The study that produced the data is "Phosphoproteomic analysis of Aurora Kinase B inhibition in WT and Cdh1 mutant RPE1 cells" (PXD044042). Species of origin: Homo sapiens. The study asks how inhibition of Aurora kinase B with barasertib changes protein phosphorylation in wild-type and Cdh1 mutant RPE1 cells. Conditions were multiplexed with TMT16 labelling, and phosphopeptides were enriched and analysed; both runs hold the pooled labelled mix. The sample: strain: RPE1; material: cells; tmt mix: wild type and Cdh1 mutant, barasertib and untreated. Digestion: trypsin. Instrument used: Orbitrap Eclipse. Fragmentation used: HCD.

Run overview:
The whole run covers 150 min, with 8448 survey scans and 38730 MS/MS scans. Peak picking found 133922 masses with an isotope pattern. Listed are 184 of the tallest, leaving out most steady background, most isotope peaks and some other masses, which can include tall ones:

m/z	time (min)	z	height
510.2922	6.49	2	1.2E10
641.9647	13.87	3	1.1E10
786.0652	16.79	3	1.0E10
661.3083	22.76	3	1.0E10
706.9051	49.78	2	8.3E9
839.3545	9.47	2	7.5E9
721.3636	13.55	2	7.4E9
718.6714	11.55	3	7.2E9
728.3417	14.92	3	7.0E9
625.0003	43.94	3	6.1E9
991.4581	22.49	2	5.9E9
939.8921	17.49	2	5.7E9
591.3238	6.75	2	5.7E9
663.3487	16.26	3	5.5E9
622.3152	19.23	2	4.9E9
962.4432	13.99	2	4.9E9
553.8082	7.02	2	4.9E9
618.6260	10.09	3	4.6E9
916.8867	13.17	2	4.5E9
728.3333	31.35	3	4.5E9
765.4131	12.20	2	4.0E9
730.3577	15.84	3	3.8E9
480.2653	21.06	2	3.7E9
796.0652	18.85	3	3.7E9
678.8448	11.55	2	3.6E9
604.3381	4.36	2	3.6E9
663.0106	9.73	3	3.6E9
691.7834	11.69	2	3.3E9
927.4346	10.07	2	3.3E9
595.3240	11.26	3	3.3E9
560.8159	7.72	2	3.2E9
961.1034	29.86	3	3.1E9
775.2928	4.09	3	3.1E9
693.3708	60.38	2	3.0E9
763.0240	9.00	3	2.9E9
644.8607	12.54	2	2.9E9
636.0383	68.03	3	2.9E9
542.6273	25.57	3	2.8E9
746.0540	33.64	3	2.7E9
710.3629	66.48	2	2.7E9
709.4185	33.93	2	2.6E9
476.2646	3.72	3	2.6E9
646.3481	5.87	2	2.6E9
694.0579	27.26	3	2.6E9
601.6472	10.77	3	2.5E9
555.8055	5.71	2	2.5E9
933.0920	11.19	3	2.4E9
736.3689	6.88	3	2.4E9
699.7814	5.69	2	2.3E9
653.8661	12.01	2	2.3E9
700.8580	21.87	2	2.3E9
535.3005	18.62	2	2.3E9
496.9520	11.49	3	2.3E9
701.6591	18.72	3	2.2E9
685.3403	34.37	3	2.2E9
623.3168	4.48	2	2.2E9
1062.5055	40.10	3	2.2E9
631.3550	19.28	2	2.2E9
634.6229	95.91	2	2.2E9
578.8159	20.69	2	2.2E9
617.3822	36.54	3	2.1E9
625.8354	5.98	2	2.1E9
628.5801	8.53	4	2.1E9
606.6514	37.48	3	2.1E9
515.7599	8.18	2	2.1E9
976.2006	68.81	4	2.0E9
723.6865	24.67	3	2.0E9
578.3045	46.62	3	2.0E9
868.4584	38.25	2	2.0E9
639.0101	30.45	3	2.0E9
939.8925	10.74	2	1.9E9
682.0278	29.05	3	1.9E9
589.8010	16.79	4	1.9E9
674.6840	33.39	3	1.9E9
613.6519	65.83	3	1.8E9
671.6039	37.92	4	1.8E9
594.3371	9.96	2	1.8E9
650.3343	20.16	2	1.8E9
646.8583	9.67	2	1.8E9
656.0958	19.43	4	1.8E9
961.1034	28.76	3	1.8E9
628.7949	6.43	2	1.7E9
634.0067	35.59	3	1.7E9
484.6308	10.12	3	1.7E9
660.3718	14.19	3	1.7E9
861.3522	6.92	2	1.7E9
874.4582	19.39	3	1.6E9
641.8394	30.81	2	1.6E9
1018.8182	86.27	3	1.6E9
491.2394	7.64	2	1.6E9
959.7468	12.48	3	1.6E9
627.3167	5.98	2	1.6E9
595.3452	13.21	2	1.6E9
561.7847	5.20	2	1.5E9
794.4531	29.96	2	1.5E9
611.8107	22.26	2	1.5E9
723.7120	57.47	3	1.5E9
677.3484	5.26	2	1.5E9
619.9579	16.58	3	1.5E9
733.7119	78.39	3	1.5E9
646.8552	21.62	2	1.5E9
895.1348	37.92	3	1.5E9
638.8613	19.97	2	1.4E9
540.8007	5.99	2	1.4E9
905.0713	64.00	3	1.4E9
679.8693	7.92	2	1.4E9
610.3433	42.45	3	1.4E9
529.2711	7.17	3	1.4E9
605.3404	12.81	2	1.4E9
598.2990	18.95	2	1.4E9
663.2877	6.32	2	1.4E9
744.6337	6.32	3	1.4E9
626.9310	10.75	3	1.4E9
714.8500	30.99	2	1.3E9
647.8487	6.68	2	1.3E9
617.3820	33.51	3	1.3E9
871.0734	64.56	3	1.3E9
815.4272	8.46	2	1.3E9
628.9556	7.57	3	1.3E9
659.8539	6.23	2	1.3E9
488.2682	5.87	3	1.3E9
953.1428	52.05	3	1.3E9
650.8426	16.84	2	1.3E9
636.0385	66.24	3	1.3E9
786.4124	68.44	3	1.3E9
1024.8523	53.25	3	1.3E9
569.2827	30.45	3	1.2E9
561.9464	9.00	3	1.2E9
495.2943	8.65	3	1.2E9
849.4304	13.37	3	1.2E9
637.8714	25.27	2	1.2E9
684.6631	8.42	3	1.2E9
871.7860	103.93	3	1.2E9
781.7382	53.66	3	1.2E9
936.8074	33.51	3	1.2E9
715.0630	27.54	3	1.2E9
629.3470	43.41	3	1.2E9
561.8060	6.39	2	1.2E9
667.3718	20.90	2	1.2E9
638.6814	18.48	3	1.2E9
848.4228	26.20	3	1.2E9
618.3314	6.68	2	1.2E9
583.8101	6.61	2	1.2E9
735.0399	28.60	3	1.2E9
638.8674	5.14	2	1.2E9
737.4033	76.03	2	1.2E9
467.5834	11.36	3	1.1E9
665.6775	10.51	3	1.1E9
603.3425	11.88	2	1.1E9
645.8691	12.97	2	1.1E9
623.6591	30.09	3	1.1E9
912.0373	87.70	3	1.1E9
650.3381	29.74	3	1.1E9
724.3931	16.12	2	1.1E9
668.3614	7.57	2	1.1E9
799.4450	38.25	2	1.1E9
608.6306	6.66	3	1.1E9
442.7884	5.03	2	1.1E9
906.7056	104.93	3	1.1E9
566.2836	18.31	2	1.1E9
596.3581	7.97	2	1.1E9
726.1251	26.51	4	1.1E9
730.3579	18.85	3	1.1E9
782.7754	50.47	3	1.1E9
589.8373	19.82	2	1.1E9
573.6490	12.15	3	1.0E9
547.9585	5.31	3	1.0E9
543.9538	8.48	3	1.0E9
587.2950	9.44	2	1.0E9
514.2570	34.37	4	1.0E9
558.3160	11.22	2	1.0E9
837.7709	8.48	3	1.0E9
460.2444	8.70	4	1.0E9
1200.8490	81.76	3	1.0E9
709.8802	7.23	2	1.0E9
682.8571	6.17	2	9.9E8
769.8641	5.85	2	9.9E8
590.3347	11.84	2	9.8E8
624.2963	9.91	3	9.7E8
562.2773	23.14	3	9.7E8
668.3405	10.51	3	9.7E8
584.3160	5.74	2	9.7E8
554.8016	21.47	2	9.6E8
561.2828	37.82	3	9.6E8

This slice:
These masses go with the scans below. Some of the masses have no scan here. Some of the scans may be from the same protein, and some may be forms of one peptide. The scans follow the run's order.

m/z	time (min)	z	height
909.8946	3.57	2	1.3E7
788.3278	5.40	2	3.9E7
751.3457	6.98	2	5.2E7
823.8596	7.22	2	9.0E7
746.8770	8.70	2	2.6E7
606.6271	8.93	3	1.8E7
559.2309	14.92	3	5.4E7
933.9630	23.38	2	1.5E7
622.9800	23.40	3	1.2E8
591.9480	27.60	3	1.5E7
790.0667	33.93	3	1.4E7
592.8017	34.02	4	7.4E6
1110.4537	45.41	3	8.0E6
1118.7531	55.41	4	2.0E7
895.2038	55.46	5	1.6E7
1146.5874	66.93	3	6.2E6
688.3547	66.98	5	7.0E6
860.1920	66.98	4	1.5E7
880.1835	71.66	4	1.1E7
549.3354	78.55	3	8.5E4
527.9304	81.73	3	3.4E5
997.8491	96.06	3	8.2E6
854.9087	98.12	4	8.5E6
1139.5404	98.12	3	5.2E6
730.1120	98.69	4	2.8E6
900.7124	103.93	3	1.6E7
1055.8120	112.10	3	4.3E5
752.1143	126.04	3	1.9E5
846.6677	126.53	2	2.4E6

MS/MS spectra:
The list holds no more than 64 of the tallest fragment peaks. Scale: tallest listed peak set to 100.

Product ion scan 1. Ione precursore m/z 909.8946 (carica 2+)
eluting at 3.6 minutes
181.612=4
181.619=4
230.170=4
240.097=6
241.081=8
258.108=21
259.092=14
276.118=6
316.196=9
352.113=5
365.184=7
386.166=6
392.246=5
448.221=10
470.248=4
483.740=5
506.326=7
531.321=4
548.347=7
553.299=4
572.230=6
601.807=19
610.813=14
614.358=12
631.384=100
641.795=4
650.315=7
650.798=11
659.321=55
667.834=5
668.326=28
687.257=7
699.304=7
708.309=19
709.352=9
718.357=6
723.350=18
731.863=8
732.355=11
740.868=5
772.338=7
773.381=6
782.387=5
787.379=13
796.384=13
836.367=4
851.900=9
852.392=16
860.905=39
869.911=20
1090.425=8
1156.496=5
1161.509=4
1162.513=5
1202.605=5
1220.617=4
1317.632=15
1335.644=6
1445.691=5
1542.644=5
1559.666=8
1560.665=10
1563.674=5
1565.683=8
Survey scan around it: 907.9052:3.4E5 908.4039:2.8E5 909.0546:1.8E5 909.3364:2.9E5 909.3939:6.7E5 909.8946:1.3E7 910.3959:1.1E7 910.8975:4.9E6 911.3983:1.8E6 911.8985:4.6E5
Peak assignments: 631.384 -> b3-H3PO4+ | 659.321 -> b10-H3PO4++ | 860.905 -> precursor-H3PO4++ | 258.108 -> y2-H2O+ | 708.309 -> b10++ | 601.807 -> b9-H3PO4++ | 723.350 -> b11-H3PO4++ | 1317.632 -> b10-H3PO4+ | 259.092 -> y2-NH3+ | 787.379 -> b12-H3PO4++ | 650.798 -> b9++ | 1090.425 -> y10+ | 548.347 -> b2+ | 772.338 -> b11++ | 699.304 -> b10-H2O++ | 386.166 -> y3-H2O+ | 276.118 -> y2+ | 572.230 -> internal PSASND | 392.246 -> b1+ | 1445.691 -> b11-H3PO4+ | 1202.605 -> b9-H3PO4+ | 483.740 -> b6-H2O++ | 641.795 -> b9-H2O++ | 531.321 -> b2-NH3+ | 836.367 -> b12++
Hits:
#1 (+304.21)-SRT(+79.97)PSASNDDQQE (95%)
Protein: Small glutamine-rich tetratricopeptide repeat-containing protein alpha (SGTA, O43765)

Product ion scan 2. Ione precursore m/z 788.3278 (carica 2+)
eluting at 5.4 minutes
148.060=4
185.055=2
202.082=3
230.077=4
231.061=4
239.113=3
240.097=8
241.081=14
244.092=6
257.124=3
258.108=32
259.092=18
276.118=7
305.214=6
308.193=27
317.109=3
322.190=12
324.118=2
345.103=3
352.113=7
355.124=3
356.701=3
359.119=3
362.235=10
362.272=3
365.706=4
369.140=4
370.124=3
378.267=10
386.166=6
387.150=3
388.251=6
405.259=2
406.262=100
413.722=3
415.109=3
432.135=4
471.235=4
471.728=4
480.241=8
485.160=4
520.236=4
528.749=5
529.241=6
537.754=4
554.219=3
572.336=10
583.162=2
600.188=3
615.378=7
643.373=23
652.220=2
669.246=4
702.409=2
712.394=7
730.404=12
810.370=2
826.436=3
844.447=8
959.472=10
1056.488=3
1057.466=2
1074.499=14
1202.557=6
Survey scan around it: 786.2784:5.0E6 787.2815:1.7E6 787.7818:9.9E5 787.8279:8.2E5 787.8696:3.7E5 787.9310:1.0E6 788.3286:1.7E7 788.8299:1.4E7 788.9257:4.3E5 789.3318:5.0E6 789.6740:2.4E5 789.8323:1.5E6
Peak assignments: 406.262 -> b1+ | 258.108 -> y2-H2O+ | 643.373 -> b4-H3PO4+ | 259.092 -> y2-NH3+ | 1074.499 -> b8-H3PO4+ | 730.404 -> b5-H3PO4+ | 572.336 -> b3-H3PO4+ | 378.267 -> a1+ | 959.472 -> b7-H3PO4+ | 844.447 -> b6-H3PO4+ | 276.118 -> y2+ | 244.092 -> internal DQ | 1202.557 -> b9-H3PO4+ | 305.214 -> tag ion | 386.166 -> y3-H2O+ | 230.077 -> internal ND | 432.135 -> internal SNDD | 231.061 -> internal DD | 148.060 -> y1+ | 345.103 -> internal NDD | 202.082 -> internal SN | 317.109 -> internal SND | 387.150 -> y3-NH3+ | 359.119 -> internal DDQ | 257.124 -> internal QQ | 1057.466 -> b7+ | 810.370 -> b5-H2O+
Hits:
#1 (+304.21)-TPS(+79.97)ASNDDQQE (95%)
Protein: Small glutamine-rich tetratricopeptide repeat-containing protein alpha (SGTA, O43765)

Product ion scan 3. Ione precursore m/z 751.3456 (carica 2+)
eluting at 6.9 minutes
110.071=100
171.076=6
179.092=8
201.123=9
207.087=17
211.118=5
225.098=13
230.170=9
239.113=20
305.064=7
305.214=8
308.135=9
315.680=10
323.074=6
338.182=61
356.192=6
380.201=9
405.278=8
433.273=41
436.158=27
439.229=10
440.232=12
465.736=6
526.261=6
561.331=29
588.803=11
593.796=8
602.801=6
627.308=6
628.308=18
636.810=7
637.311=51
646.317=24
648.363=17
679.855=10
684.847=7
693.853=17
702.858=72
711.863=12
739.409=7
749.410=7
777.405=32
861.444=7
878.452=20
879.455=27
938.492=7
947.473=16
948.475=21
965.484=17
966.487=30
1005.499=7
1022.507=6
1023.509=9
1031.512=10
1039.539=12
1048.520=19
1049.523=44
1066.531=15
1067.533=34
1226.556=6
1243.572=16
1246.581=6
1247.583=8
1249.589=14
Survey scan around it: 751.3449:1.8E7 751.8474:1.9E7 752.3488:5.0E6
Peak assignments: 110.071 -> imm(H) | 338.182 -> y3-H3PO4+ | 433.273 -> b1+ | 777.405 -> b4+ | 561.331 -> b2+ | 436.158 -> y3+ | 878.452 -> b5+ | 239.113 -> internal TH | 1048.520 -> b7-H2O+ | 965.484 -> b6+ | 648.363 -> b3+ | 947.473 -> b6-H2O+ | 1066.531 -> b7+ | 439.229 -> y4-H3PO4+ | 201.123 -> y2-H3PO4+ | 305.214 -> tag ion | 405.278 -> a1+ | 749.410 -> a4+ | 305.064 -> internal HS(+79.97) | 636.810 -> b9-H3PO4++ | 627.308 -> y6-H3PO4+ | 526.261 -> y5-H3PO4+ | 211.118 -> internal TH-CO
Hits:
#1 (+304.21)-QQSETSTHS(+79.97)I (99%)
Protein: Ras GTPase-activating protein 3 (RASA3, Q14644)

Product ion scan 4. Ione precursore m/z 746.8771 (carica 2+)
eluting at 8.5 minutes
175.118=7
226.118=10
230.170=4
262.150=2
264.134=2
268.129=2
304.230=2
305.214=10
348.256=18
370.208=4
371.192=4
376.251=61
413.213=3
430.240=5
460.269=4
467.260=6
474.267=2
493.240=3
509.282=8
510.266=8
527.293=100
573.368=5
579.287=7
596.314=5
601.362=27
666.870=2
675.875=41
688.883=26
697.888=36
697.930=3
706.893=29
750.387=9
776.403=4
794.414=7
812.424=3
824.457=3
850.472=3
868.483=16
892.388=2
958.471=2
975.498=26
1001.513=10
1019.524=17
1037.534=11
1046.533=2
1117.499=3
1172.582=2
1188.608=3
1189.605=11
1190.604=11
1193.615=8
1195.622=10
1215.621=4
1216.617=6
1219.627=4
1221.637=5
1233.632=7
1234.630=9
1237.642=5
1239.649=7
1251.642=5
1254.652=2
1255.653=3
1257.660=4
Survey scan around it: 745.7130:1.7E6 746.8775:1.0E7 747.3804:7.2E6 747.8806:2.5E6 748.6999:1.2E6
Peak assignments: 527.293 -> y5+ | 376.251 -> b1+ | 697.888 -> precursor-H3PO4++ | 601.362 -> b3+ | 348.256 -> a1+ | 1019.524 -> y10-H3PO4+ | 868.483 -> b6-H3PO4+ | 305.214 -> tag ion | 226.118 -> internal PQ | 510.266 -> y5-NH3+ | 509.282 -> y5-H2O+ | 175.118 -> y1+ | 794.414 -> y8-H3PO4+ | 573.368 -> a3+ | 430.240 -> y4+ | 596.314 -> y6-H3PO4+ | 413.213 -> y4-NH3+ | 1117.499 -> y10+ | 892.388 -> y8+ | 262.150 -> y2+
Hits:
#1 (+304.21)-APQPTS(+79.97)PPASR (98%)
Protein: Probable E3 ubiquitin-protein ligase DTX2 (DTX2, Q86UW9)

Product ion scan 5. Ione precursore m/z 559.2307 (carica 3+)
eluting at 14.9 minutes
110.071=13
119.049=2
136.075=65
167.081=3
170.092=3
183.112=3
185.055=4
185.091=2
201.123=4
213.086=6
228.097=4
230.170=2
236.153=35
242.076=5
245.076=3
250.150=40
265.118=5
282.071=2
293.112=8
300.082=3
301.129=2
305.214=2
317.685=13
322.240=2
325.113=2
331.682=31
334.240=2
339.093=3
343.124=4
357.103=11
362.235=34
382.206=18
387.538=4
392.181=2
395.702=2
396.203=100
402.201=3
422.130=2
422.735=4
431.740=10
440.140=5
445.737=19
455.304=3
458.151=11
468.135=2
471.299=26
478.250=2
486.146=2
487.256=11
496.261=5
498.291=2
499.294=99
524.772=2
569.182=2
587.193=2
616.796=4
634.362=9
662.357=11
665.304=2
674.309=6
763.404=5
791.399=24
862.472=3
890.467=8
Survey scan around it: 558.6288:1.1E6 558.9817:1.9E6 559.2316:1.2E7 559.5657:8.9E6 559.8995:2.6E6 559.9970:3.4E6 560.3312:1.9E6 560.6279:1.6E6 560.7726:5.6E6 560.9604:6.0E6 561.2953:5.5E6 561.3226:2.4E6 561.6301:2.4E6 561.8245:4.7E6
Peak assignments: -
Hits: no reliable match

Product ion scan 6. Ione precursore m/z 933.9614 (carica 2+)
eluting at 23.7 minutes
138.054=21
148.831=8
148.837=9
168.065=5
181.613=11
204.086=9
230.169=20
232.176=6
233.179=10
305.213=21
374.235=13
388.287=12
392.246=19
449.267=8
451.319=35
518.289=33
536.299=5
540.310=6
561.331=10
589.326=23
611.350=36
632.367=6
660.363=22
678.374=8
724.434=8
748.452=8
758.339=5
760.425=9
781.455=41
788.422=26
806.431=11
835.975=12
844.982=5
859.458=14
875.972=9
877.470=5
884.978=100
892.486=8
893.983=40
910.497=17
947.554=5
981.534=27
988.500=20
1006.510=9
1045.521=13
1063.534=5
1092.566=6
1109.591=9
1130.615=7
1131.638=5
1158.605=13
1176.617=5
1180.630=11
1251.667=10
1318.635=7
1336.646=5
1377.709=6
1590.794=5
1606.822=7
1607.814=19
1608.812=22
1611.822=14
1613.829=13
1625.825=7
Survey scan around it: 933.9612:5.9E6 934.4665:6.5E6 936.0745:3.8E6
Peak assignments: 884.978 -> precursor-H3PO4++ | 781.455 -> y4+ | 611.350 -> y2+ | 451.319 -> y1+ | 518.289 -> b3-H3PO4+ | 981.534 -> y6+ | 788.422 -> b6-H3PO4+ | 589.326 -> b4-H3PO4+ | 660.363 -> b5-H3PO4+ | 305.213 -> tag ion | 988.500 -> b8-H3PO4+ | 392.246 -> b1+ | 910.497 -> y5+ | 859.458 -> b7-H3PO4+ | 1158.605 -> b10-H3PO4+ | 1045.521 -> b9-H3PO4+ | 1180.630 -> y8+ | 1251.667 -> y9+ | 1109.591 -> y7+ | 449.267 -> b2+ | 892.486 -> y5-H2O+ | 724.434 -> y3+ | 1318.635 -> b11-H3PO4+ | 1092.566 -> y7-NH3+ | 1377.709 -> y11-H3PO4+ | 758.339 -> b5+
Hits:
#1 (+304.21)-SGS(+79.97)AAQAEGLC(+57.02)K(+304.21) (90%)
Protein: Dol-P-Man:Man(5)GlcNAc(2)-PP-Dol alpha-1,3-mannosyltransferase (ALG3, Q92685)

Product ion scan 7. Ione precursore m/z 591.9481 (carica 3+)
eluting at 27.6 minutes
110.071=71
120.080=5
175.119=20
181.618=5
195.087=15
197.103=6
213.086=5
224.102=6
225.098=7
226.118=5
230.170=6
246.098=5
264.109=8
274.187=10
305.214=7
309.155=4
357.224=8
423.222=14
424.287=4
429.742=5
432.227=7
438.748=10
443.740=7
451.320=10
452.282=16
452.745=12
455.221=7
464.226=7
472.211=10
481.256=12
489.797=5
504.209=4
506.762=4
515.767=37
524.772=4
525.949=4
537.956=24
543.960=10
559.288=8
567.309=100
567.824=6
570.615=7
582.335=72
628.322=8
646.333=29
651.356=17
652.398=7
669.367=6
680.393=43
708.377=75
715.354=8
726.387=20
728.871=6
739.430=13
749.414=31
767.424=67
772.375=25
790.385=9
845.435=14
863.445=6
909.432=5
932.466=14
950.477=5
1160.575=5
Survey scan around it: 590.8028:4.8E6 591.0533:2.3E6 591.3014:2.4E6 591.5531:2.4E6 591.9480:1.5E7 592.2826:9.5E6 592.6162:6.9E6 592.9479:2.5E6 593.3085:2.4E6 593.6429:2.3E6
Peak assignments: 567.309 -> b2+ | 582.335 -> y5-CH4SO+ | 110.071 -> imm(H) | 767.424 -> b4+ | 680.393 -> b3+ | 515.767 -> b7-H3PO4++ | 749.414 -> b4-H2O+ | 646.333 -> y5+ | 772.375 -> y7-H3PO4+ | 175.119 -> y1+ | 452.282 -> b1+ | 195.087 -> internal HG | 739.430 -> a4+ | 452.745 -> b5++ | 481.256 -> b6++ | 472.211 -> y8-CH4SO++ | 274.187 -> y2+ | 357.224 -> y3-CH4SO+ | 715.354 -> y6-H3PO4+ | 628.322 -> b9-H3PO4++ | 559.288 -> precursor-H3PO4+++ | 455.221 -> y8-H3PO4++ | 443.740 -> b5-H2O++ | 225.098 -> internal SH | 652.398 -> a3+ | 570.615 -> precursor-CH4SO+++ | 305.214 -> tag ion | 197.103 -> internal SH-CO | 120.080 -> imm(F) | 909.432 -> y8-H3PO4+ | 226.118 -> internal PQ | 424.287 -> a1+ | 504.209 -> y8++
Hits:
#1 (+304.21)-FDLSHGS(+79.97)PQM(+15.99)VR (99%)
Protein: Kinase suppressor of Ras 1 (KSR1, Q8IVT5)

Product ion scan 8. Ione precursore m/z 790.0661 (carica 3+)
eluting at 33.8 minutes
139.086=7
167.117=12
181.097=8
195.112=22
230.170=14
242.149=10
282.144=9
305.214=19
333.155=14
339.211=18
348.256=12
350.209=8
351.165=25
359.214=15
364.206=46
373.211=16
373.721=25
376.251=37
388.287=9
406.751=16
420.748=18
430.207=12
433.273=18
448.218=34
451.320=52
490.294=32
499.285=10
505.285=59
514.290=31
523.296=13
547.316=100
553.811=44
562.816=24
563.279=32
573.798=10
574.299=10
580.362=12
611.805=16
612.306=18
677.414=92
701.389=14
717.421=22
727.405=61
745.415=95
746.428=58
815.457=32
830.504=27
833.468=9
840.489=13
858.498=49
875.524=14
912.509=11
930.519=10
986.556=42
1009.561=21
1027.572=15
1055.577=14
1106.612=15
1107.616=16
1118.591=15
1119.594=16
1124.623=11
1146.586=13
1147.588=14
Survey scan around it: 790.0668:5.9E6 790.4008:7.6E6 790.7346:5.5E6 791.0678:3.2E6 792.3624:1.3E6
Peak assignments: 547.316 -> b4+ | 745.415 -> b6+ | 677.414 -> y3+ | 727.405 -> b6-H2O+ | 451.320 -> y1+ | 858.498 -> b7+ | 986.556 -> b8+ | 376.251 -> b1+ | 563.279 -> y7++ | 490.294 -> b3+ | 514.290 -> y7-H3PO4++ | 830.504 -> a7+ | 373.721 -> y4-H3PO4++ | 562.816 -> y8-H3PO4++ | 195.112 -> internal PP | 717.421 -> a6+ | 305.214 -> tag ion | 433.273 -> b2+ | 339.211 -> y3++ | 612.306 -> y8++ isotope | 1119.594 -> a9+ isotope | 611.805 -> y8++ | 1027.572 -> y7-H3PO4+ | 1118.591 -> a9+ | 1147.588 -> b9+ isotope | 840.489 -> b7-H2O+ | 1146.586 -> b9+ | 580.362 -> y2+ | 167.117 -> internal PP-CO | 348.256 -> a1+ | 1124.623 -> y8-H3PO4+ | 242.149 -> internal LQ | 930.519 -> y6-H3PO4+ | 282.144 -> internal PPS | 833.468 -> y5-H3PO4+
Hits:
#1 (+304.21)-AGGGPTLQC(+57.02)PPPSS(+79.97)PEK(+304.21) (95%)
Protein: Membrane-bound acylglycerophosphatidylinositol O-acyltransferase MBOAT7 (MBOAT7, Q96N66)

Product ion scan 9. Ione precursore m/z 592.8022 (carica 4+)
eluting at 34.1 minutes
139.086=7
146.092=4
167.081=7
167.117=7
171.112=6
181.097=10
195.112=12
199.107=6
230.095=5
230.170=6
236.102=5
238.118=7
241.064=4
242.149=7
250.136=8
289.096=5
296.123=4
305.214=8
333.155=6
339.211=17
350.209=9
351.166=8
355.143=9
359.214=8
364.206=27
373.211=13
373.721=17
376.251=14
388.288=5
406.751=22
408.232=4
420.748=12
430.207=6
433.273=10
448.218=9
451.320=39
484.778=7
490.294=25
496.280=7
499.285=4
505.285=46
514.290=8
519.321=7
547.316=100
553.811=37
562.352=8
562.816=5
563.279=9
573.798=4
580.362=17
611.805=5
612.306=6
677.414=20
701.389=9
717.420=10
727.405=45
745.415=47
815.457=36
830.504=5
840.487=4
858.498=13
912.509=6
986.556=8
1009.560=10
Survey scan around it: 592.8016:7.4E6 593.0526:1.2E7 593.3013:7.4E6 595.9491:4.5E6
Same neutral mass as scan 8, at another charge and at about the same time. The peaks in common include that scan's b7+, b8+, y1+, y2+, y3+, y3++, y7++ and y8++.
Peak assignments: 547.316 -> b4+ | 745.415 -> b6+ | 727.405 -> b6-H2O+ | 451.320 -> y1+ | 490.294 -> b3+ | 677.414 -> y3+ | 373.721 -> y4-H3PO4++ | 580.362 -> y2+ | 339.211 -> y3++ | 376.251 -> b1+ | 858.498 -> b7+ | 195.112 -> internal PP | 433.273 -> b2+ | 717.420 -> a6+ | 181.097 -> internal PT-H2O | 355.143 -> internal C(+57.02)PP | 563.279 -> y7++ | 562.352 -> y2-H2O+ | 986.556 -> b8+ | 514.290 -> y7-H3PO4++ | 305.214 -> tag ion | 519.321 -> a4+ | 167.117 -> internal PP-CO | 242.149 -> internal LQ | 171.112 -> internal PT-CO | 199.107 -> internal PT | 612.306 -> y8++ isotope | 562.816 -> y8-H3PO4++ | 830.504 -> a7+ | 289.096 -> internal QC(+57.02) | 611.805 -> y8++ | 840.487 -> b7-H2O+
Hits:
#1 (+304.21)-AGGGPTLQC(+57.02)PPPSS(+79.97)PEK(+304.21) (98%)
Protein: Membrane-bound acylglycerophosphatidylinositol O-acyltransferase MBOAT7 (MBOAT7, Q96N66)

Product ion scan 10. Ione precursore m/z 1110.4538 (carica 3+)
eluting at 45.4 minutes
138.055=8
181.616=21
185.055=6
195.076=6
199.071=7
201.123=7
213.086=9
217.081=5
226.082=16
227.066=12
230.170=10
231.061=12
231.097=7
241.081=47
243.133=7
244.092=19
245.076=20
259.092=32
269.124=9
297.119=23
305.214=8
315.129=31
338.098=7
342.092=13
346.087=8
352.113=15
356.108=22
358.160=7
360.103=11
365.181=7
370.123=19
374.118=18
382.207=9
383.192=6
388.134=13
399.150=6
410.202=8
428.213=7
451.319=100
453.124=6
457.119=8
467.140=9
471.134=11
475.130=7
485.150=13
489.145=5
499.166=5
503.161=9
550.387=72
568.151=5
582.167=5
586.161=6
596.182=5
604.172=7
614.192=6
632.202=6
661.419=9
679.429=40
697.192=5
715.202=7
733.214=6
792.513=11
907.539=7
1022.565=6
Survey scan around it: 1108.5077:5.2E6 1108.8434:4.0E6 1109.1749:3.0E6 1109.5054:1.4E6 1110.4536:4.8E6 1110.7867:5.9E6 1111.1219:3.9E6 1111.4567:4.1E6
Peak assignments: 451.319 -> y1+ | 550.387 -> y2+ | 241.081 -> internal EE-H2O | 679.429 -> y3+ | 259.092 -> internal EE | 315.129 -> b3+ | 297.119 -> b3-H2O+ | 356.108 -> internal EDE-H2O | 245.076 -> internal ED | 370.123 -> internal EEE-H2O | 244.092 -> b2+ | 374.118 -> internal EDE | 226.082 -> b2-H2O+ | 342.092 -> internal EDD-H2O | 388.134 -> internal EEE | 227.066 -> b2-NH3+ | 231.061 -> internal DD | 360.103 -> internal EDD | 792.513 -> y4+ | 503.161 -> internal EDEE | 661.419 -> y3-H2O+ | 346.087 -> internal DDD | 410.202 -> b4-H2O+ | 305.214 -> tag ion | 428.213 -> b4+ | 231.097 -> internal EE-CO | 475.130 -> internal EDDD | 358.160 -> internal IED | 243.133 -> internal IE | 907.539 -> y5+ | 1022.565 -> y6+ | 217.081 -> internal ED-CO | 489.145 -> internal EEDD
Hits:
#1 ENAIEDEEEEEEEDDDEEEDDLEVK(+304.21) (90%)
Protein: Protein disulfide-isomerase A4 (PDIA4, P13667)

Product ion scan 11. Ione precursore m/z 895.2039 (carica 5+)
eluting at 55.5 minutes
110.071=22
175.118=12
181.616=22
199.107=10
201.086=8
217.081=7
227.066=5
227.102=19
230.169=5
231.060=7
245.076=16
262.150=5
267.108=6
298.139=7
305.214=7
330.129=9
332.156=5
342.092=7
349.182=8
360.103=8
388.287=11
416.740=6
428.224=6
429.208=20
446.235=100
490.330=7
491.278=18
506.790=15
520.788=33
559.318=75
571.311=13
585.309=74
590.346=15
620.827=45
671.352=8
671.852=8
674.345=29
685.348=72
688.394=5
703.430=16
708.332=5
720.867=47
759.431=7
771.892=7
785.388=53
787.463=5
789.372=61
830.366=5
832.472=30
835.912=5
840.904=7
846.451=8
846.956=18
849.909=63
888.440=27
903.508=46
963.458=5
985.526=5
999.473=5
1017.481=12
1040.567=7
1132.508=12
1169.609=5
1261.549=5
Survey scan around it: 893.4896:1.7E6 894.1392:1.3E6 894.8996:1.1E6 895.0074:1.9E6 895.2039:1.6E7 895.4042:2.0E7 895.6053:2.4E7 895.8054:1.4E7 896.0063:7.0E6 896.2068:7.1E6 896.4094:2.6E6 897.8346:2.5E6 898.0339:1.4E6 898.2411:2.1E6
Peak assignments: 446.235 -> y4+ | 559.318 -> y5+ | 585.309 -> b8++ | 685.348 -> b10++ | 849.909 -> b13++ | 789.372 -> y7+ | 785.388 -> b12++ | 720.867 -> b11++ | 903.508 -> b6+ | 620.827 -> b9++ | 520.788 -> b7++ | 832.472 -> b5+ | 674.345 -> y6+ | 888.440 -> y8+ | 110.071 -> imm(H) | 429.208 -> y4-NH3+ | 227.102 -> internal EP | 491.278 -> b2+ | 245.076 -> internal ED | 703.430 -> b4+ | 590.346 -> b3+ | 175.118 -> y1+ | 1132.508 -> y10+ | 1017.481 -> y9+ | 199.107 -> internal EP-CO | 330.129 -> internal EAE | 349.182 -> y3+ | 360.103 -> internal EDD | 201.086 -> internal EA | 840.904 -> b13-H2O++ | 342.092 -> internal EDD-H2O | 217.081 -> internal ED-CO | 305.214 -> tag ion | 1040.567 -> b7+ | 298.139 -> internal PEA | 231.060 -> internal DD | 490.330 -> internal GK(+304.21) | 428.224 -> y4-H2O+ | 267.108 -> internal HE | 227.066 -> internal ED-H2O | 999.473 -> y9-H2O+ | 262.150 -> y2+ | 787.463 -> internal PEAGK(+304.21) | 332.156 -> y3-NH3+ | 1261.549 -> y11+ | 1169.609 -> b8+
Hits:
#1 (+304.21)-ADVLEAHEAEAEEPEAGK(+304.21)S(+79.97)EAEDDEDEVDDLPSSR (99%)
Protein: Kinase suppressor of Ras 1 (KSR1, Q8IVT5)

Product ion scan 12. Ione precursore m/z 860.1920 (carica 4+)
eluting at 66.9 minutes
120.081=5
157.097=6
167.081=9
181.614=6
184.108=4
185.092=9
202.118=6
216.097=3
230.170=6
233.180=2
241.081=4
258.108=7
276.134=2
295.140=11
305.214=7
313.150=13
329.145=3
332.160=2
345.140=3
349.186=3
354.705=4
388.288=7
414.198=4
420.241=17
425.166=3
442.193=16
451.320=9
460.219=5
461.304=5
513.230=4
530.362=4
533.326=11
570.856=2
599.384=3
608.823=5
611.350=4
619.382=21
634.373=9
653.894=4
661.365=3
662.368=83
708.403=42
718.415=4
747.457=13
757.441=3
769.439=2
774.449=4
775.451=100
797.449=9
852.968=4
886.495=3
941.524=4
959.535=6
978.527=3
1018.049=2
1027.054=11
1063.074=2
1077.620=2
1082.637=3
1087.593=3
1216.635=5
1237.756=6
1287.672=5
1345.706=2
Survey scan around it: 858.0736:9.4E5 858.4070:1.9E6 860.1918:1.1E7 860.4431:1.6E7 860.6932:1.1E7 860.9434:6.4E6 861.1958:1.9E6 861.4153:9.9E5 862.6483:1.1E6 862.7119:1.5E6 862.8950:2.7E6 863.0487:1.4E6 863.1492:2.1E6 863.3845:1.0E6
Peak assignments: 775.451 -> b4+ | 662.368 -> b3+ | 708.403 -> y3+ | 619.382 -> y5++ | 420.241 -> b1+ | 442.193 -> internal PSQE | 313.150 -> internal PSQ | 747.457 -> a4+ | 1027.054 -> y13-H3PO4++ | 295.140 -> internal PSQ-H2O | 533.326 -> b2+ | 634.373 -> a3+ | 185.092 -> internal PS | 797.449 -> y9-H3PO4++ | 167.081 -> internal PS-H2O | 451.320 -> y1+ | 305.214 -> tag ion | 258.108 -> internal QE | 157.097 -> internal PS-CO | 959.535 -> b6+ | 1237.756 -> y5+ | 1216.635 -> b8+ | 120.081 -> imm(F) | 1287.672 -> b9+ | 460.219 -> internal PSFQ | 530.362 -> internal PK(+304.21) | 354.705 -> y3++ | 941.524 -> b6-H2O+ | 653.894 -> y6-H3PO4++ | 513.230 -> internal PSQEA | 611.350 -> y2+ | 718.415 -> y7-H3PO4++ | 1087.593 -> b7+ | 329.145 -> internal QEA | 216.097 -> internal SQ | 978.527 -> y12-H3PO4++ | 345.140 -> internal SQE | 757.441 -> b4-H2O+ | 332.160 -> internal PSF | 276.134 -> internal FQ | 570.856 -> y4++
Hits:
#1 (+304.21)-DLELPSQEAPSFQGTES(+79.97)PK(+304.21)PC(+57.02)K(+304.21) (99%)
Protein: Inactive rhomboid protein 2 (RHBDF2, Q6PJF5)

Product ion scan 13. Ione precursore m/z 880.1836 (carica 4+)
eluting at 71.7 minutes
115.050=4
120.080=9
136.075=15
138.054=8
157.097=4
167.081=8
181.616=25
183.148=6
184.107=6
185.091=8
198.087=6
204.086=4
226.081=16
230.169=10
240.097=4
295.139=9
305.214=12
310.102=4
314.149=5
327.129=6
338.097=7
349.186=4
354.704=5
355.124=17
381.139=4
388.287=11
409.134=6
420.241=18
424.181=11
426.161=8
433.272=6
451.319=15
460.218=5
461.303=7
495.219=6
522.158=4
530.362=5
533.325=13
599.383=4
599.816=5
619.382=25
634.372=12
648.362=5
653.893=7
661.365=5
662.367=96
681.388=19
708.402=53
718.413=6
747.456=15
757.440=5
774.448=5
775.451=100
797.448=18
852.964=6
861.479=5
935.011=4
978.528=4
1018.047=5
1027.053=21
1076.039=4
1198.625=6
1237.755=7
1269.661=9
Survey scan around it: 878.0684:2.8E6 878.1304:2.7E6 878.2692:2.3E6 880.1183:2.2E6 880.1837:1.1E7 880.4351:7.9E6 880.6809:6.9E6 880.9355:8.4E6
Against scan 12, the neutral mass is about 79.97 Da heavier. The peaks in common include scan 12's b2+, b3+, b4+, y1+, y3+, y3++, y5+ and y5++.
Peak assignments: 775.451 -> b4+ | 662.367 -> b3+ | 708.402 -> y3+ | 619.382 -> y5++ | 1027.053 -> y13-H3PO4++ | 420.241 -> b1+ | 797.448 -> y9-H3PO4++ | 451.319 -> y1+ | 747.456 -> a4+ | 533.325 -> b2+ | 634.372 -> a3+ | 305.214 -> tag ion | 120.080 -> imm(F) | 1269.661 -> b9-H3PO4+ | 167.081 -> internal PS-H2O | 185.091 -> internal PS | 653.893 -> y6-H3PO4++ | 1237.755 -> y5+ | 1198.625 -> b8-H3PO4+ | 718.413 -> y7-H3PO4++ | 861.479 -> y10-H3PO4++ | 757.440 -> b4-H2O+ | 460.218 -> internal PSFQ | 530.362 -> internal PK(+304.21) | 354.704 -> y3++ | 157.097 -> internal PS-CO | 935.011 -> y11-H3PO4++ | 522.158 -> internal PS(+79.97)QE | 1076.039 -> y13++ | 978.528 -> y12-H3PO4++
Hits:
#1 (+304.21)-DLELPS(+79.97)QEAPSFQGTES(+79.97)PK(+304.21)PC(+57.02)K(+304.21) (99%)
Protein: Inactive rhomboid protein 2 (RHBDF2, Q6PJF5)

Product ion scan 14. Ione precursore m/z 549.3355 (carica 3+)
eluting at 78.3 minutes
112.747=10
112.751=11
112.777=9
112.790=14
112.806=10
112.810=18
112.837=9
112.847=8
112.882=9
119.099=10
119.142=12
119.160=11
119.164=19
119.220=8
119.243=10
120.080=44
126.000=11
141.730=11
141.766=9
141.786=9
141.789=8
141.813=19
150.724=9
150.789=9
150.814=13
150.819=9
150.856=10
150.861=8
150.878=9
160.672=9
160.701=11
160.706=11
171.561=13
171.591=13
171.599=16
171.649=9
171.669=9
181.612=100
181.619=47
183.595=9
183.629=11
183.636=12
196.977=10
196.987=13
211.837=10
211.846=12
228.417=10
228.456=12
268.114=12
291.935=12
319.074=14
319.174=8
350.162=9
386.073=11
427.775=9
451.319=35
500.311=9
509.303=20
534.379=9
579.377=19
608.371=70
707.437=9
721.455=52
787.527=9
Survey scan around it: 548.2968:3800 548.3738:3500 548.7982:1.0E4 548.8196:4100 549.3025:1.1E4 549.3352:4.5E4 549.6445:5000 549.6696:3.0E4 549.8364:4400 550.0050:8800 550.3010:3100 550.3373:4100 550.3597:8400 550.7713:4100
Peak assignments: 608.371 -> b3+ | 721.455 -> b4+ | 120.080 -> imm(F) | 451.319 -> y1+ | 509.303 -> b2+ | 579.377 -> y2+ | 707.437 -> y4+
Hits:
#1 (+304.21)-FGVIFAGAQK(+304.21) (85%)
Protein: Phosphoserine aminotransferase (PSAT1, Q9Y617)

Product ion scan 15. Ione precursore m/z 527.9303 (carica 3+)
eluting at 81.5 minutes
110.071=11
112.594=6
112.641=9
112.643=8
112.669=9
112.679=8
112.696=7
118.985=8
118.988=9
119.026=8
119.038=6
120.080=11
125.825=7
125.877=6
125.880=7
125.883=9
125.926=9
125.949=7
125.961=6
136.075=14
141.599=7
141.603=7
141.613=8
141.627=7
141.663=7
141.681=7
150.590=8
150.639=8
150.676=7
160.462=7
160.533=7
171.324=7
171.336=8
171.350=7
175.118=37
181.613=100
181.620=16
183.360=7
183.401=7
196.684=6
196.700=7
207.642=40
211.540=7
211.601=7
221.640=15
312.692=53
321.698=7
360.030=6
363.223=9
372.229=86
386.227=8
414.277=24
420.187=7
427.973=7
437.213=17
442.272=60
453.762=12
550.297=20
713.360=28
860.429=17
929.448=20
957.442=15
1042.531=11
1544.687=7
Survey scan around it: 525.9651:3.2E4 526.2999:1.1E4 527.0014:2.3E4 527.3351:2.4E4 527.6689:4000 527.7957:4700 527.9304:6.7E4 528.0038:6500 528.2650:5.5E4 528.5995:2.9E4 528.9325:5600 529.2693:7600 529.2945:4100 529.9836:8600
Peak assignments: 442.272 -> b1+ | 312.692 -> b3-H3PO4++ | 175.118 -> y1+ | 713.360 -> y5+ | 414.277 -> a1+ | 550.297 -> y4+ | 929.448 -> y7-H3PO4+ | 437.213 -> y3+ | 860.429 -> y6+ | 221.640 -> b1++ | 136.075 -> imm(Y) | 1042.531 -> y8-H3PO4+ | 120.080 -> imm(F) | 110.071 -> imm(H) | 386.227 -> b4-H3PO4++ | 420.187 -> y3-NH3+
Hits:
#1 (+304.21)-HLS(+79.97)FYIFDR (99%)
Protein: Ras GTPase-activating protein 3 (RASA3, Q14644)

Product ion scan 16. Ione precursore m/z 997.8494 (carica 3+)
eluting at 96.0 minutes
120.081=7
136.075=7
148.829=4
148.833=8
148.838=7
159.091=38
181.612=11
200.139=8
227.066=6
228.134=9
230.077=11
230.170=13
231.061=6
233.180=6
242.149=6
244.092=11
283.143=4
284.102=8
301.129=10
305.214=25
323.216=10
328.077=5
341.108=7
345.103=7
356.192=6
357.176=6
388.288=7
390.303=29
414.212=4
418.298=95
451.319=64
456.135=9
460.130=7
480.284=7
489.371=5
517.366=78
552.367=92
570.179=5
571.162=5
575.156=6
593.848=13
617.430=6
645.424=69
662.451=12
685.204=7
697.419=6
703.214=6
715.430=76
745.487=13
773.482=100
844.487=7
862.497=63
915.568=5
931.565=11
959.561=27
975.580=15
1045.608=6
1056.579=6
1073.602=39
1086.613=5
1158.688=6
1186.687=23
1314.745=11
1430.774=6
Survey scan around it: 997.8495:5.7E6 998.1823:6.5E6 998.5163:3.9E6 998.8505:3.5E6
Peak assignments: 773.482 -> b4+ | 418.298 -> b1+ | 552.367 -> y2+ | 517.366 -> b2+ | 715.430 -> y3+ | 645.424 -> b3+ | 451.319 -> y1+ | 862.497 -> y4+ | 1073.602 -> b6+ | 159.091 -> imm(W) | 390.303 -> a1+ | 959.561 -> b5+ | 305.214 -> tag ion | 1186.687 -> b7+ | 975.580 -> y5+ | 745.487 -> a4+ | 244.092 -> internal QD | 931.565 -> a5+ | 230.077 -> internal DN | 1314.745 -> b8+ | 301.129 -> internal WN | 228.134 -> internal VQ | 200.139 -> internal VQ-CO | 460.130 -> internal DNDD | 345.103 -> internal DND | 844.487 -> y4-H2O+ | 136.075 -> imm(Y) | 120.081 -> imm(F) | 1158.688 -> a7+ | 1056.579 -> b6-NH3+ | 231.061 -> internal DD | 357.176 -> internal LQD | 356.192 -> internal VQQ | 1045.608 -> a6+ | 242.149 -> internal LQ | 697.419 -> y3-H2O+ | 617.430 -> a3+ | 489.371 -> a2+ | 1086.613 -> y6-NH3+ | 414.212 -> internal WNL
Hits:
#1 (+304.21)-IVQQWNLQDNDDDQLFYTK(+304.21) (99%)
Protein: Procollagen-lysine,2-oxoglutarate 5-dioxygenase 2 (PLOD2, O00469)

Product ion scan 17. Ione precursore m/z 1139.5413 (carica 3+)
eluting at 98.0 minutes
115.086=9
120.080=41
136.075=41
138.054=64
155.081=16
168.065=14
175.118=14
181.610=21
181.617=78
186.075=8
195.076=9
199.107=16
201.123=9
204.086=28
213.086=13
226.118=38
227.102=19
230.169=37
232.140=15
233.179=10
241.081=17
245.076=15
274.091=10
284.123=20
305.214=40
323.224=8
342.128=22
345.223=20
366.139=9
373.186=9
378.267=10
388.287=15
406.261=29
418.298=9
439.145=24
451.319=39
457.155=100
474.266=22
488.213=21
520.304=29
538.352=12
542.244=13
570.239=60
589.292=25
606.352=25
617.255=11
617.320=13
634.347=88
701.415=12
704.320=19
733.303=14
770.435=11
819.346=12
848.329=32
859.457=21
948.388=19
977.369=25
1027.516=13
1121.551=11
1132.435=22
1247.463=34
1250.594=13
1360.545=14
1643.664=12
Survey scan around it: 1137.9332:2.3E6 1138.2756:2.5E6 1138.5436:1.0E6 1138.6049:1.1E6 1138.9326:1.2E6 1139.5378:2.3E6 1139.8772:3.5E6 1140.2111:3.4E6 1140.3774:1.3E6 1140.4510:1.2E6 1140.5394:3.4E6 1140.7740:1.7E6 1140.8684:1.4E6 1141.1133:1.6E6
Peak assignments: 634.347 -> b3+ | 120.080 -> imm(F) | 136.075 -> imm(Y) | 305.214 -> tag ion | 451.319 -> y1+ | 520.304 -> b2+ | 406.261 -> b1+ | 606.352 -> a3+ | 859.457 -> b5+ | 488.213 -> internal PQFD | 617.320 -> b3-NH3+ | 1027.516 -> y6-H3PO4+ | 1250.594 -> b8+ | 538.352 -> y2+ | 701.415 -> y3+ | 1121.551 -> b7+ | 617.255 -> internal PQFDE | 770.435 -> y4-H3PO4+ | 378.267 -> a1+ | 373.186 -> internal PQF
Hits:
#1 (+304.21)-TNNPQFDEVFYFEVTRPC(+57.02)S(+79.97)YSK(+304.21) (98%)
Protein: Ras GTPase-activating protein 3 (RASA3, Q14644)

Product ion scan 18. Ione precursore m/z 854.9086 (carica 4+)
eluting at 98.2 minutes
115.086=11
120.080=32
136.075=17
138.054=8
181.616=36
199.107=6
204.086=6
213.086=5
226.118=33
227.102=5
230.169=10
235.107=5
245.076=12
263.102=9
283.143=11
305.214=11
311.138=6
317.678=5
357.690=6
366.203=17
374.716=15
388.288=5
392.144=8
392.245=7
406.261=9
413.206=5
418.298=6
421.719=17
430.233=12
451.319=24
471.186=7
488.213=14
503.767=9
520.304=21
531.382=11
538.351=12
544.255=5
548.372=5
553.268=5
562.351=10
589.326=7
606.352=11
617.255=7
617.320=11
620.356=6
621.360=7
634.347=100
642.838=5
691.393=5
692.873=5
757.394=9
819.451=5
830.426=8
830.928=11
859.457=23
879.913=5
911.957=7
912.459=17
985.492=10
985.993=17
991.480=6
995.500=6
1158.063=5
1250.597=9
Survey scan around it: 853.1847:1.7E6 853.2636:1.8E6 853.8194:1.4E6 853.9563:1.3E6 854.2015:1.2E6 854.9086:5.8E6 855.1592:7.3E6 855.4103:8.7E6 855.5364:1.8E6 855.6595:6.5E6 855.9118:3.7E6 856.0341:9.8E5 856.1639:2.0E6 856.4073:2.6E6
The same neutral mass as scan 17, in a different charge state and at about the same time. The peaks in common include that scan's b1+, b2+, b3+, b5+, b8+, y1+ and y2+.
Peak assignments: 634.347 -> b3+ | 120.080 -> imm(F) | 451.319 -> y1+ | 859.457 -> b5+ | 520.304 -> b2+ | 136.075 -> imm(Y) | 985.993 -> y13-H3PO4++ isotope | 488.213 -> internal PQFD | 538.351 -> y2+ | 617.320 -> b3-NH3+ | 305.214 -> tag ion | 606.352 -> a3+ | 985.492 -> y13-H3PO4++ | 1250.597 -> b8+ | 406.261 -> b1+ | 392.144 -> internal FDE | 617.255 -> internal PQFDE | 911.957 -> y12-H3PO4++ | 642.838 -> y8-H3PO4++
Hits:
#1 (+304.21)-TNNPQFDEVFYFEVTRPC(+57.02)S(+79.97)YSK(+304.21) (55%)
#2 (+304.21)-TNNPQFDEVFYFEVT(+79.97)RPC(+57.02)SYSK(+304.21) (30%)
#3 (+304.21)-TNNPQFDEVFYFEVTRPC(+57.02)SYS(+79.97)K(+304.21) (5%)
These differ only in where the modification sits.
Protein: Ras GTPase-activating protein 3 (RASA3, Q14644)

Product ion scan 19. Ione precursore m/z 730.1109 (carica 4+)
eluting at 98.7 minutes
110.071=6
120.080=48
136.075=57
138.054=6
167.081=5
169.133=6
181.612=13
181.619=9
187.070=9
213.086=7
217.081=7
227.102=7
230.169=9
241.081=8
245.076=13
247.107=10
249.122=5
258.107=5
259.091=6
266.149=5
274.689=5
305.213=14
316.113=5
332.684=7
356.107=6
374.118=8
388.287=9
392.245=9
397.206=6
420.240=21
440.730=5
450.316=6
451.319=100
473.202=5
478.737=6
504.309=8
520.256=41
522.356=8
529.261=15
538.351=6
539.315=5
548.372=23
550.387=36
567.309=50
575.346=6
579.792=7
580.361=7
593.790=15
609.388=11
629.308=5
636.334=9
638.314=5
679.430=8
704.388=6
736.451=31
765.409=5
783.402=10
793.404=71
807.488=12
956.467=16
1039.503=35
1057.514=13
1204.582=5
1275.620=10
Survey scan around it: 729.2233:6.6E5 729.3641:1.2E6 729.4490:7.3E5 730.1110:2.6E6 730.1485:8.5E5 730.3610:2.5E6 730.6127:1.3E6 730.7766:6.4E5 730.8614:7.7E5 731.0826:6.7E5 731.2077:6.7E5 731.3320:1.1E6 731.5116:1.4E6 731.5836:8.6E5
Peak assignments: 451.319 -> y1+ | 793.404 -> b4+ | 136.075 -> imm(Y) | 567.309 -> b2+ | 120.080 -> imm(F) | 550.387 -> y2+ | 1039.503 -> b6-H2O+ | 736.451 -> y4+ | 420.240 -> b1+ | 956.467 -> b5+ | 305.213 -> tag ion | 1057.514 -> b6+ | 245.076 -> internal DE | 807.488 -> y5+ | 1275.620 -> b8+ | 187.070 -> internal AD | 392.245 -> a1+ | 374.118 -> internal DEE | 241.081 -> internal EE-H2O | 679.430 -> y3+ | 217.081 -> internal DE-CO | 227.102 -> internal PE | 356.107 -> internal DEE-H2O | 259.091 -> internal EE | 249.122 -> internal TF | 258.107 -> internal AGE | 765.409 -> a4+ | 316.113 -> internal ADE | 539.315 -> a2+ | 1204.582 -> b7+
Hits:
#1 (+304.21)-DFPEYTFAIADEEDYAGEVK(+304.21) (99%)
Protein: Protein disulfide-isomerase A4 (PDIA4, P13667)

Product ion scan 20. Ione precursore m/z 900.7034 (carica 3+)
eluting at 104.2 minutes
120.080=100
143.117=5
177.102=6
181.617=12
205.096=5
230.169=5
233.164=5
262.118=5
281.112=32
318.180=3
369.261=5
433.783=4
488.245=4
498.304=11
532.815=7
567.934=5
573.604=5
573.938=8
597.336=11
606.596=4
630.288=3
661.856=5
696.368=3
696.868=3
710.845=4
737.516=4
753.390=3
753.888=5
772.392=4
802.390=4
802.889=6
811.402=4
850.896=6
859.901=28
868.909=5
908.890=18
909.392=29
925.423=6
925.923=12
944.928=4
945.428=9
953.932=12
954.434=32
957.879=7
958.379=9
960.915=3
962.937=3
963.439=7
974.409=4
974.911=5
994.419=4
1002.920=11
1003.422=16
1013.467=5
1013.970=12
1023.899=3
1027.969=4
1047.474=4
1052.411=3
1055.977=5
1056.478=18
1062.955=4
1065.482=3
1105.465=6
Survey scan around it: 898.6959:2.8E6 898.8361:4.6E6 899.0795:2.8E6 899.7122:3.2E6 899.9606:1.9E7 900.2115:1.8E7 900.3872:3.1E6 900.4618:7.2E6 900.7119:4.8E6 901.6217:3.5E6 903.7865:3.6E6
Peak assignments: -
Hits: unassigned

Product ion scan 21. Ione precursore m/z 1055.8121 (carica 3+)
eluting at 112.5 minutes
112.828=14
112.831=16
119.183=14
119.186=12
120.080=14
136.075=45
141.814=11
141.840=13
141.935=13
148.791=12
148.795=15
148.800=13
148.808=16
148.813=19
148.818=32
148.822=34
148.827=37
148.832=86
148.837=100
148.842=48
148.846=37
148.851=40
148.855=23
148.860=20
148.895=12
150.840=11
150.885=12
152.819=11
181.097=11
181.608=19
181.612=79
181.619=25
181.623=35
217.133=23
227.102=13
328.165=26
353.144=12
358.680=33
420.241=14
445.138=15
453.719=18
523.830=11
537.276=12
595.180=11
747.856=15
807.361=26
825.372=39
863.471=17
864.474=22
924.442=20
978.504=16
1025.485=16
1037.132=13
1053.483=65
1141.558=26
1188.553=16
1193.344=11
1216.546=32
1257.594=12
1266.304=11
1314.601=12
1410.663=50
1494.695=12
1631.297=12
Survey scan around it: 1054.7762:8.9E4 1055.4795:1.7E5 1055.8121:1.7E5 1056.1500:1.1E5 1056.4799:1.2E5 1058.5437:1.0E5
Peak assignments: -
Hits: unassigned

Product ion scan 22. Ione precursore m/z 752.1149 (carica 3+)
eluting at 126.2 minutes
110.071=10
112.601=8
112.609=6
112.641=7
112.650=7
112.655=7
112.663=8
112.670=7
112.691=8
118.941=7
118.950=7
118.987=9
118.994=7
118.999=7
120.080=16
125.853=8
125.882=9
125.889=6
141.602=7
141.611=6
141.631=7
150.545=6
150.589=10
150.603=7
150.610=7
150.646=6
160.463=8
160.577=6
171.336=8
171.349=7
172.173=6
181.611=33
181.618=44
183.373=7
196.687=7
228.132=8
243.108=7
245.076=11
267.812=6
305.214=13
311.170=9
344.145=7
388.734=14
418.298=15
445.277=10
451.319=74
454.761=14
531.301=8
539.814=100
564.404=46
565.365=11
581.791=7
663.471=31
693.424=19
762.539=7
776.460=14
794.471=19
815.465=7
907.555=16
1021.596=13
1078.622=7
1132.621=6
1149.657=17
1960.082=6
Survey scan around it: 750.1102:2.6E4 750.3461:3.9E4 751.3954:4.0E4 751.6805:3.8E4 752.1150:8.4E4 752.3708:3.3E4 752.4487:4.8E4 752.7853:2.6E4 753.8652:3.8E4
Peak assignments: 451.319 -> y1+ | 564.404 -> y2+ | 663.471 -> y3+ | 693.424 -> b3+ | 794.471 -> b4+ | 1149.657 -> b8+ | 120.080 -> imm(F) | 907.555 -> b5+ | 418.298 -> b1+ | 776.460 -> b4-H2O+ | 1021.596 -> b6+ | 305.214 -> tag ion | 565.365 -> b2+ | 228.132 -> internal GAV | 243.108 -> internal NGA | 762.539 -> y4+ | 1078.622 -> b7+ | 344.145 -> internal VDE | 1132.621 -> b8-NH3+
Hits:
#1 (+304.21)-IFQTLNGAVDEVVLK(+304.21) (99%)
Protein: Procollagen-lysine,2-oxoglutarate 5-dioxygenase 2 (PLOD2, O00469)

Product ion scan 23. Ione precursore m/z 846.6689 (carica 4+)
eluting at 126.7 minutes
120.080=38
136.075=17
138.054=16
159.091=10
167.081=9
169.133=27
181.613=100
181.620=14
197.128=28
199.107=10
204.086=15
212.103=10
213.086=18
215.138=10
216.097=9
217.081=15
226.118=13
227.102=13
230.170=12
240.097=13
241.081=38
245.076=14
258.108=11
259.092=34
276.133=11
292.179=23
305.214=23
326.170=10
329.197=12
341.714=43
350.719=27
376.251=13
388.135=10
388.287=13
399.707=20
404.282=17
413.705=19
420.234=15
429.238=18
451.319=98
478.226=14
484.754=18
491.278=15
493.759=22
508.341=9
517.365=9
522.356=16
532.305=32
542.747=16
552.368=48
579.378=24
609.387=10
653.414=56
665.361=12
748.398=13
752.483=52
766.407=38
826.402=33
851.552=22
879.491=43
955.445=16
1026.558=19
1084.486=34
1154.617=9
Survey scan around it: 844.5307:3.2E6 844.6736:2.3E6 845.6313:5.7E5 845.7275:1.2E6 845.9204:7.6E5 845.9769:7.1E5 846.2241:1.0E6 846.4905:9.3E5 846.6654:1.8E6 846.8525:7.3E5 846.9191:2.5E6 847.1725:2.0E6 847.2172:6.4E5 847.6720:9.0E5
Peak assignments: 451.319 -> y1+ | 653.414 -> y3+ | 752.483 -> y4+ | 552.368 -> y2+ | 1084.486 -> b7+ | 826.402 -> b5+ | 532.305 -> b3-H3PO4+ | 305.214 -> tag ion | 851.552 -> y5+ | 955.445 -> b6+ | 376.251 -> b1+ | 326.170 -> internal PVE
Hits:
#1 (+304.21)-ASS(+79.97)PVEELLTMEDEGNSDMLVVTTK(+304.21) (75%)
#2 (+304.21)-AS(+79.97)SPVEELLTMEDEGNSDMLVVTTK(+304.21) (10%)
These differ only in where the modification sits.
Protein: Tax1-binding protein 1 (TAX1BP1, Q86VP1)

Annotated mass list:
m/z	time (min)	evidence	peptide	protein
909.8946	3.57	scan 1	(+304.21)-SRT(+79.97)PSASNDDQQE	SGTA
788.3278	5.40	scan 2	(+304.21)-TPS(+79.97)ASNDDQQE	SGTA
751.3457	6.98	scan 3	(+304.21)-QQSETSTHS(+79.97)I	RASA3
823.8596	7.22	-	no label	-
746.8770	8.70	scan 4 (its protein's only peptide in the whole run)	(+304.21)-APQPTS(+79.97)PPASR	DTX2 (rests on one peptide)
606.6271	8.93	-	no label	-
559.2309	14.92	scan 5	no label	-
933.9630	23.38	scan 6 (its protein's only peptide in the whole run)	(+304.21)-SGS(+79.97)AAQAEGLC(+57.02)K(+304.21)	ALG3 (rests on one peptide)
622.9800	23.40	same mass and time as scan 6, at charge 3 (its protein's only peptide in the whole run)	(+304.21)-SGS(+79.97)AAQAEGLC(+57.02)K(+304.21)	ALG3 (rests on one peptide)
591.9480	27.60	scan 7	(+304.21)-FDLSHGS(+79.97)PQM(+15.99)VR	KSR1
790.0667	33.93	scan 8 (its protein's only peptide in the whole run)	(+304.21)-AGGGPTLQC(+57.02)PPPSS(+79.97)PEK(+304.21)	MBOAT7 (rests on one peptide)
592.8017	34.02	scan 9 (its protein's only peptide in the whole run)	(+304.21)-AGGGPTLQC(+57.02)PPPSS(+79.97)PEK(+304.21)	MBOAT7 (rests on one peptide)
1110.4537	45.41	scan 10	ENAIEDEEEEEEEDDDEEEDDLEVK(+304.21)	PDIA4
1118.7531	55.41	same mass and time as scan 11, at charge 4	(+304.21)-ADVLEAHEAEAEEPEAGK(+304.21)S(+79.97)EAEDDEDEVDDLPSSR	KSR1
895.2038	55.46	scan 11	(+304.21)-ADVLEAHEAEAEEPEAGK(+304.21)S(+79.97)EAEDDEDEVDDLPSSR	KSR1
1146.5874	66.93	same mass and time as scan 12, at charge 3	(+304.21)-DLELPSQEAPSFQGTES(+79.97)PK(+304.21)PC(+57.02)K(+304.21)	RHBDF2
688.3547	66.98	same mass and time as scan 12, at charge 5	(+304.21)-DLELPSQEAPSFQGTES(+79.97)PK(+304.21)PC(+57.02)K(+304.21)	RHBDF2
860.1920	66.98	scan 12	(+304.21)-DLELPSQEAPSFQGTES(+79.97)PK(+304.21)PC(+57.02)K(+304.21)	RHBDF2
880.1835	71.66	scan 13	(+304.21)-DLELPS(+79.97)QEAPSFQGTES(+79.97)PK(+304.21)PC(+57.02)K(+304.21)	RHBDF2
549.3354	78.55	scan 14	(+304.21)-FGVIFAGAQK(+304.21)	PSAT1
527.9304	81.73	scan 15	(+304.21)-HLS(+79.97)FYIFDR	RASA3
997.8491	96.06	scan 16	(+304.21)-IVQQWNLQDNDDDQLFYTK(+304.21)	PLOD2
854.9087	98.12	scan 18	(+304.21)-TNNPQFDEVFYFEVTRPC(+57.02)S(+79.97)YSK(+304.21) (site uncertain)	RASA3
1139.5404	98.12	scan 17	(+304.21)-TNNPQFDEVFYFEVTRPC(+57.02)S(+79.97)YSK(+304.21)	RASA3
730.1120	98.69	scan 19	(+304.21)-DFPEYTFAIADEEDYAGEVK(+304.21)	PDIA4
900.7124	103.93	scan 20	no label	-
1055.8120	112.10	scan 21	no label	-
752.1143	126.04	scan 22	(+304.21)-IFQTLNGAVDEVVLK(+304.21)	PLOD2
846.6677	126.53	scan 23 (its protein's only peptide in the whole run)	(+304.21)-ASS(+79.97)PVEELLTMEDEGNSDMLVVTTK(+304.21) (site uncertain)	TAX1BP1 (rests on one peptide)

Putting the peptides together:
- Scans 1 and 2: 2 peptides of Small glutamine-rich tetratricopeptide repeat-containing protein alpha (SGTA, O43765). These scans cover residues 301-313 of its 313 residues.
- Scans 3, 15, 17 and 18: 3 peptides of Ras GTPase-activating protein 3 (RASA3, Q14644). These scans cover residues 75-83, 189-210 and 825-834 of its 834 residues.
- Scans 7 and 11: 2 peptides of Kinase suppressor of Ras 1 (KSR1, Q8IVT5). These scans cover residues 328-339 and 551-585 of its 923 residues.
- Scans 10 and 19: 2 peptides of Protein disulfide-isomerase A4 (PDIA4, P13667). These scans cover residues 35-59 and 444-463 of its 645 residues.
- Scans 16 and 22: 2 peptides of Procollagen-lysine,2-oxoglutarate 5-dioxygenase 2 (PLOD2, O00469). These scans cover residues 179-197 and 218-232 of its 737 residues.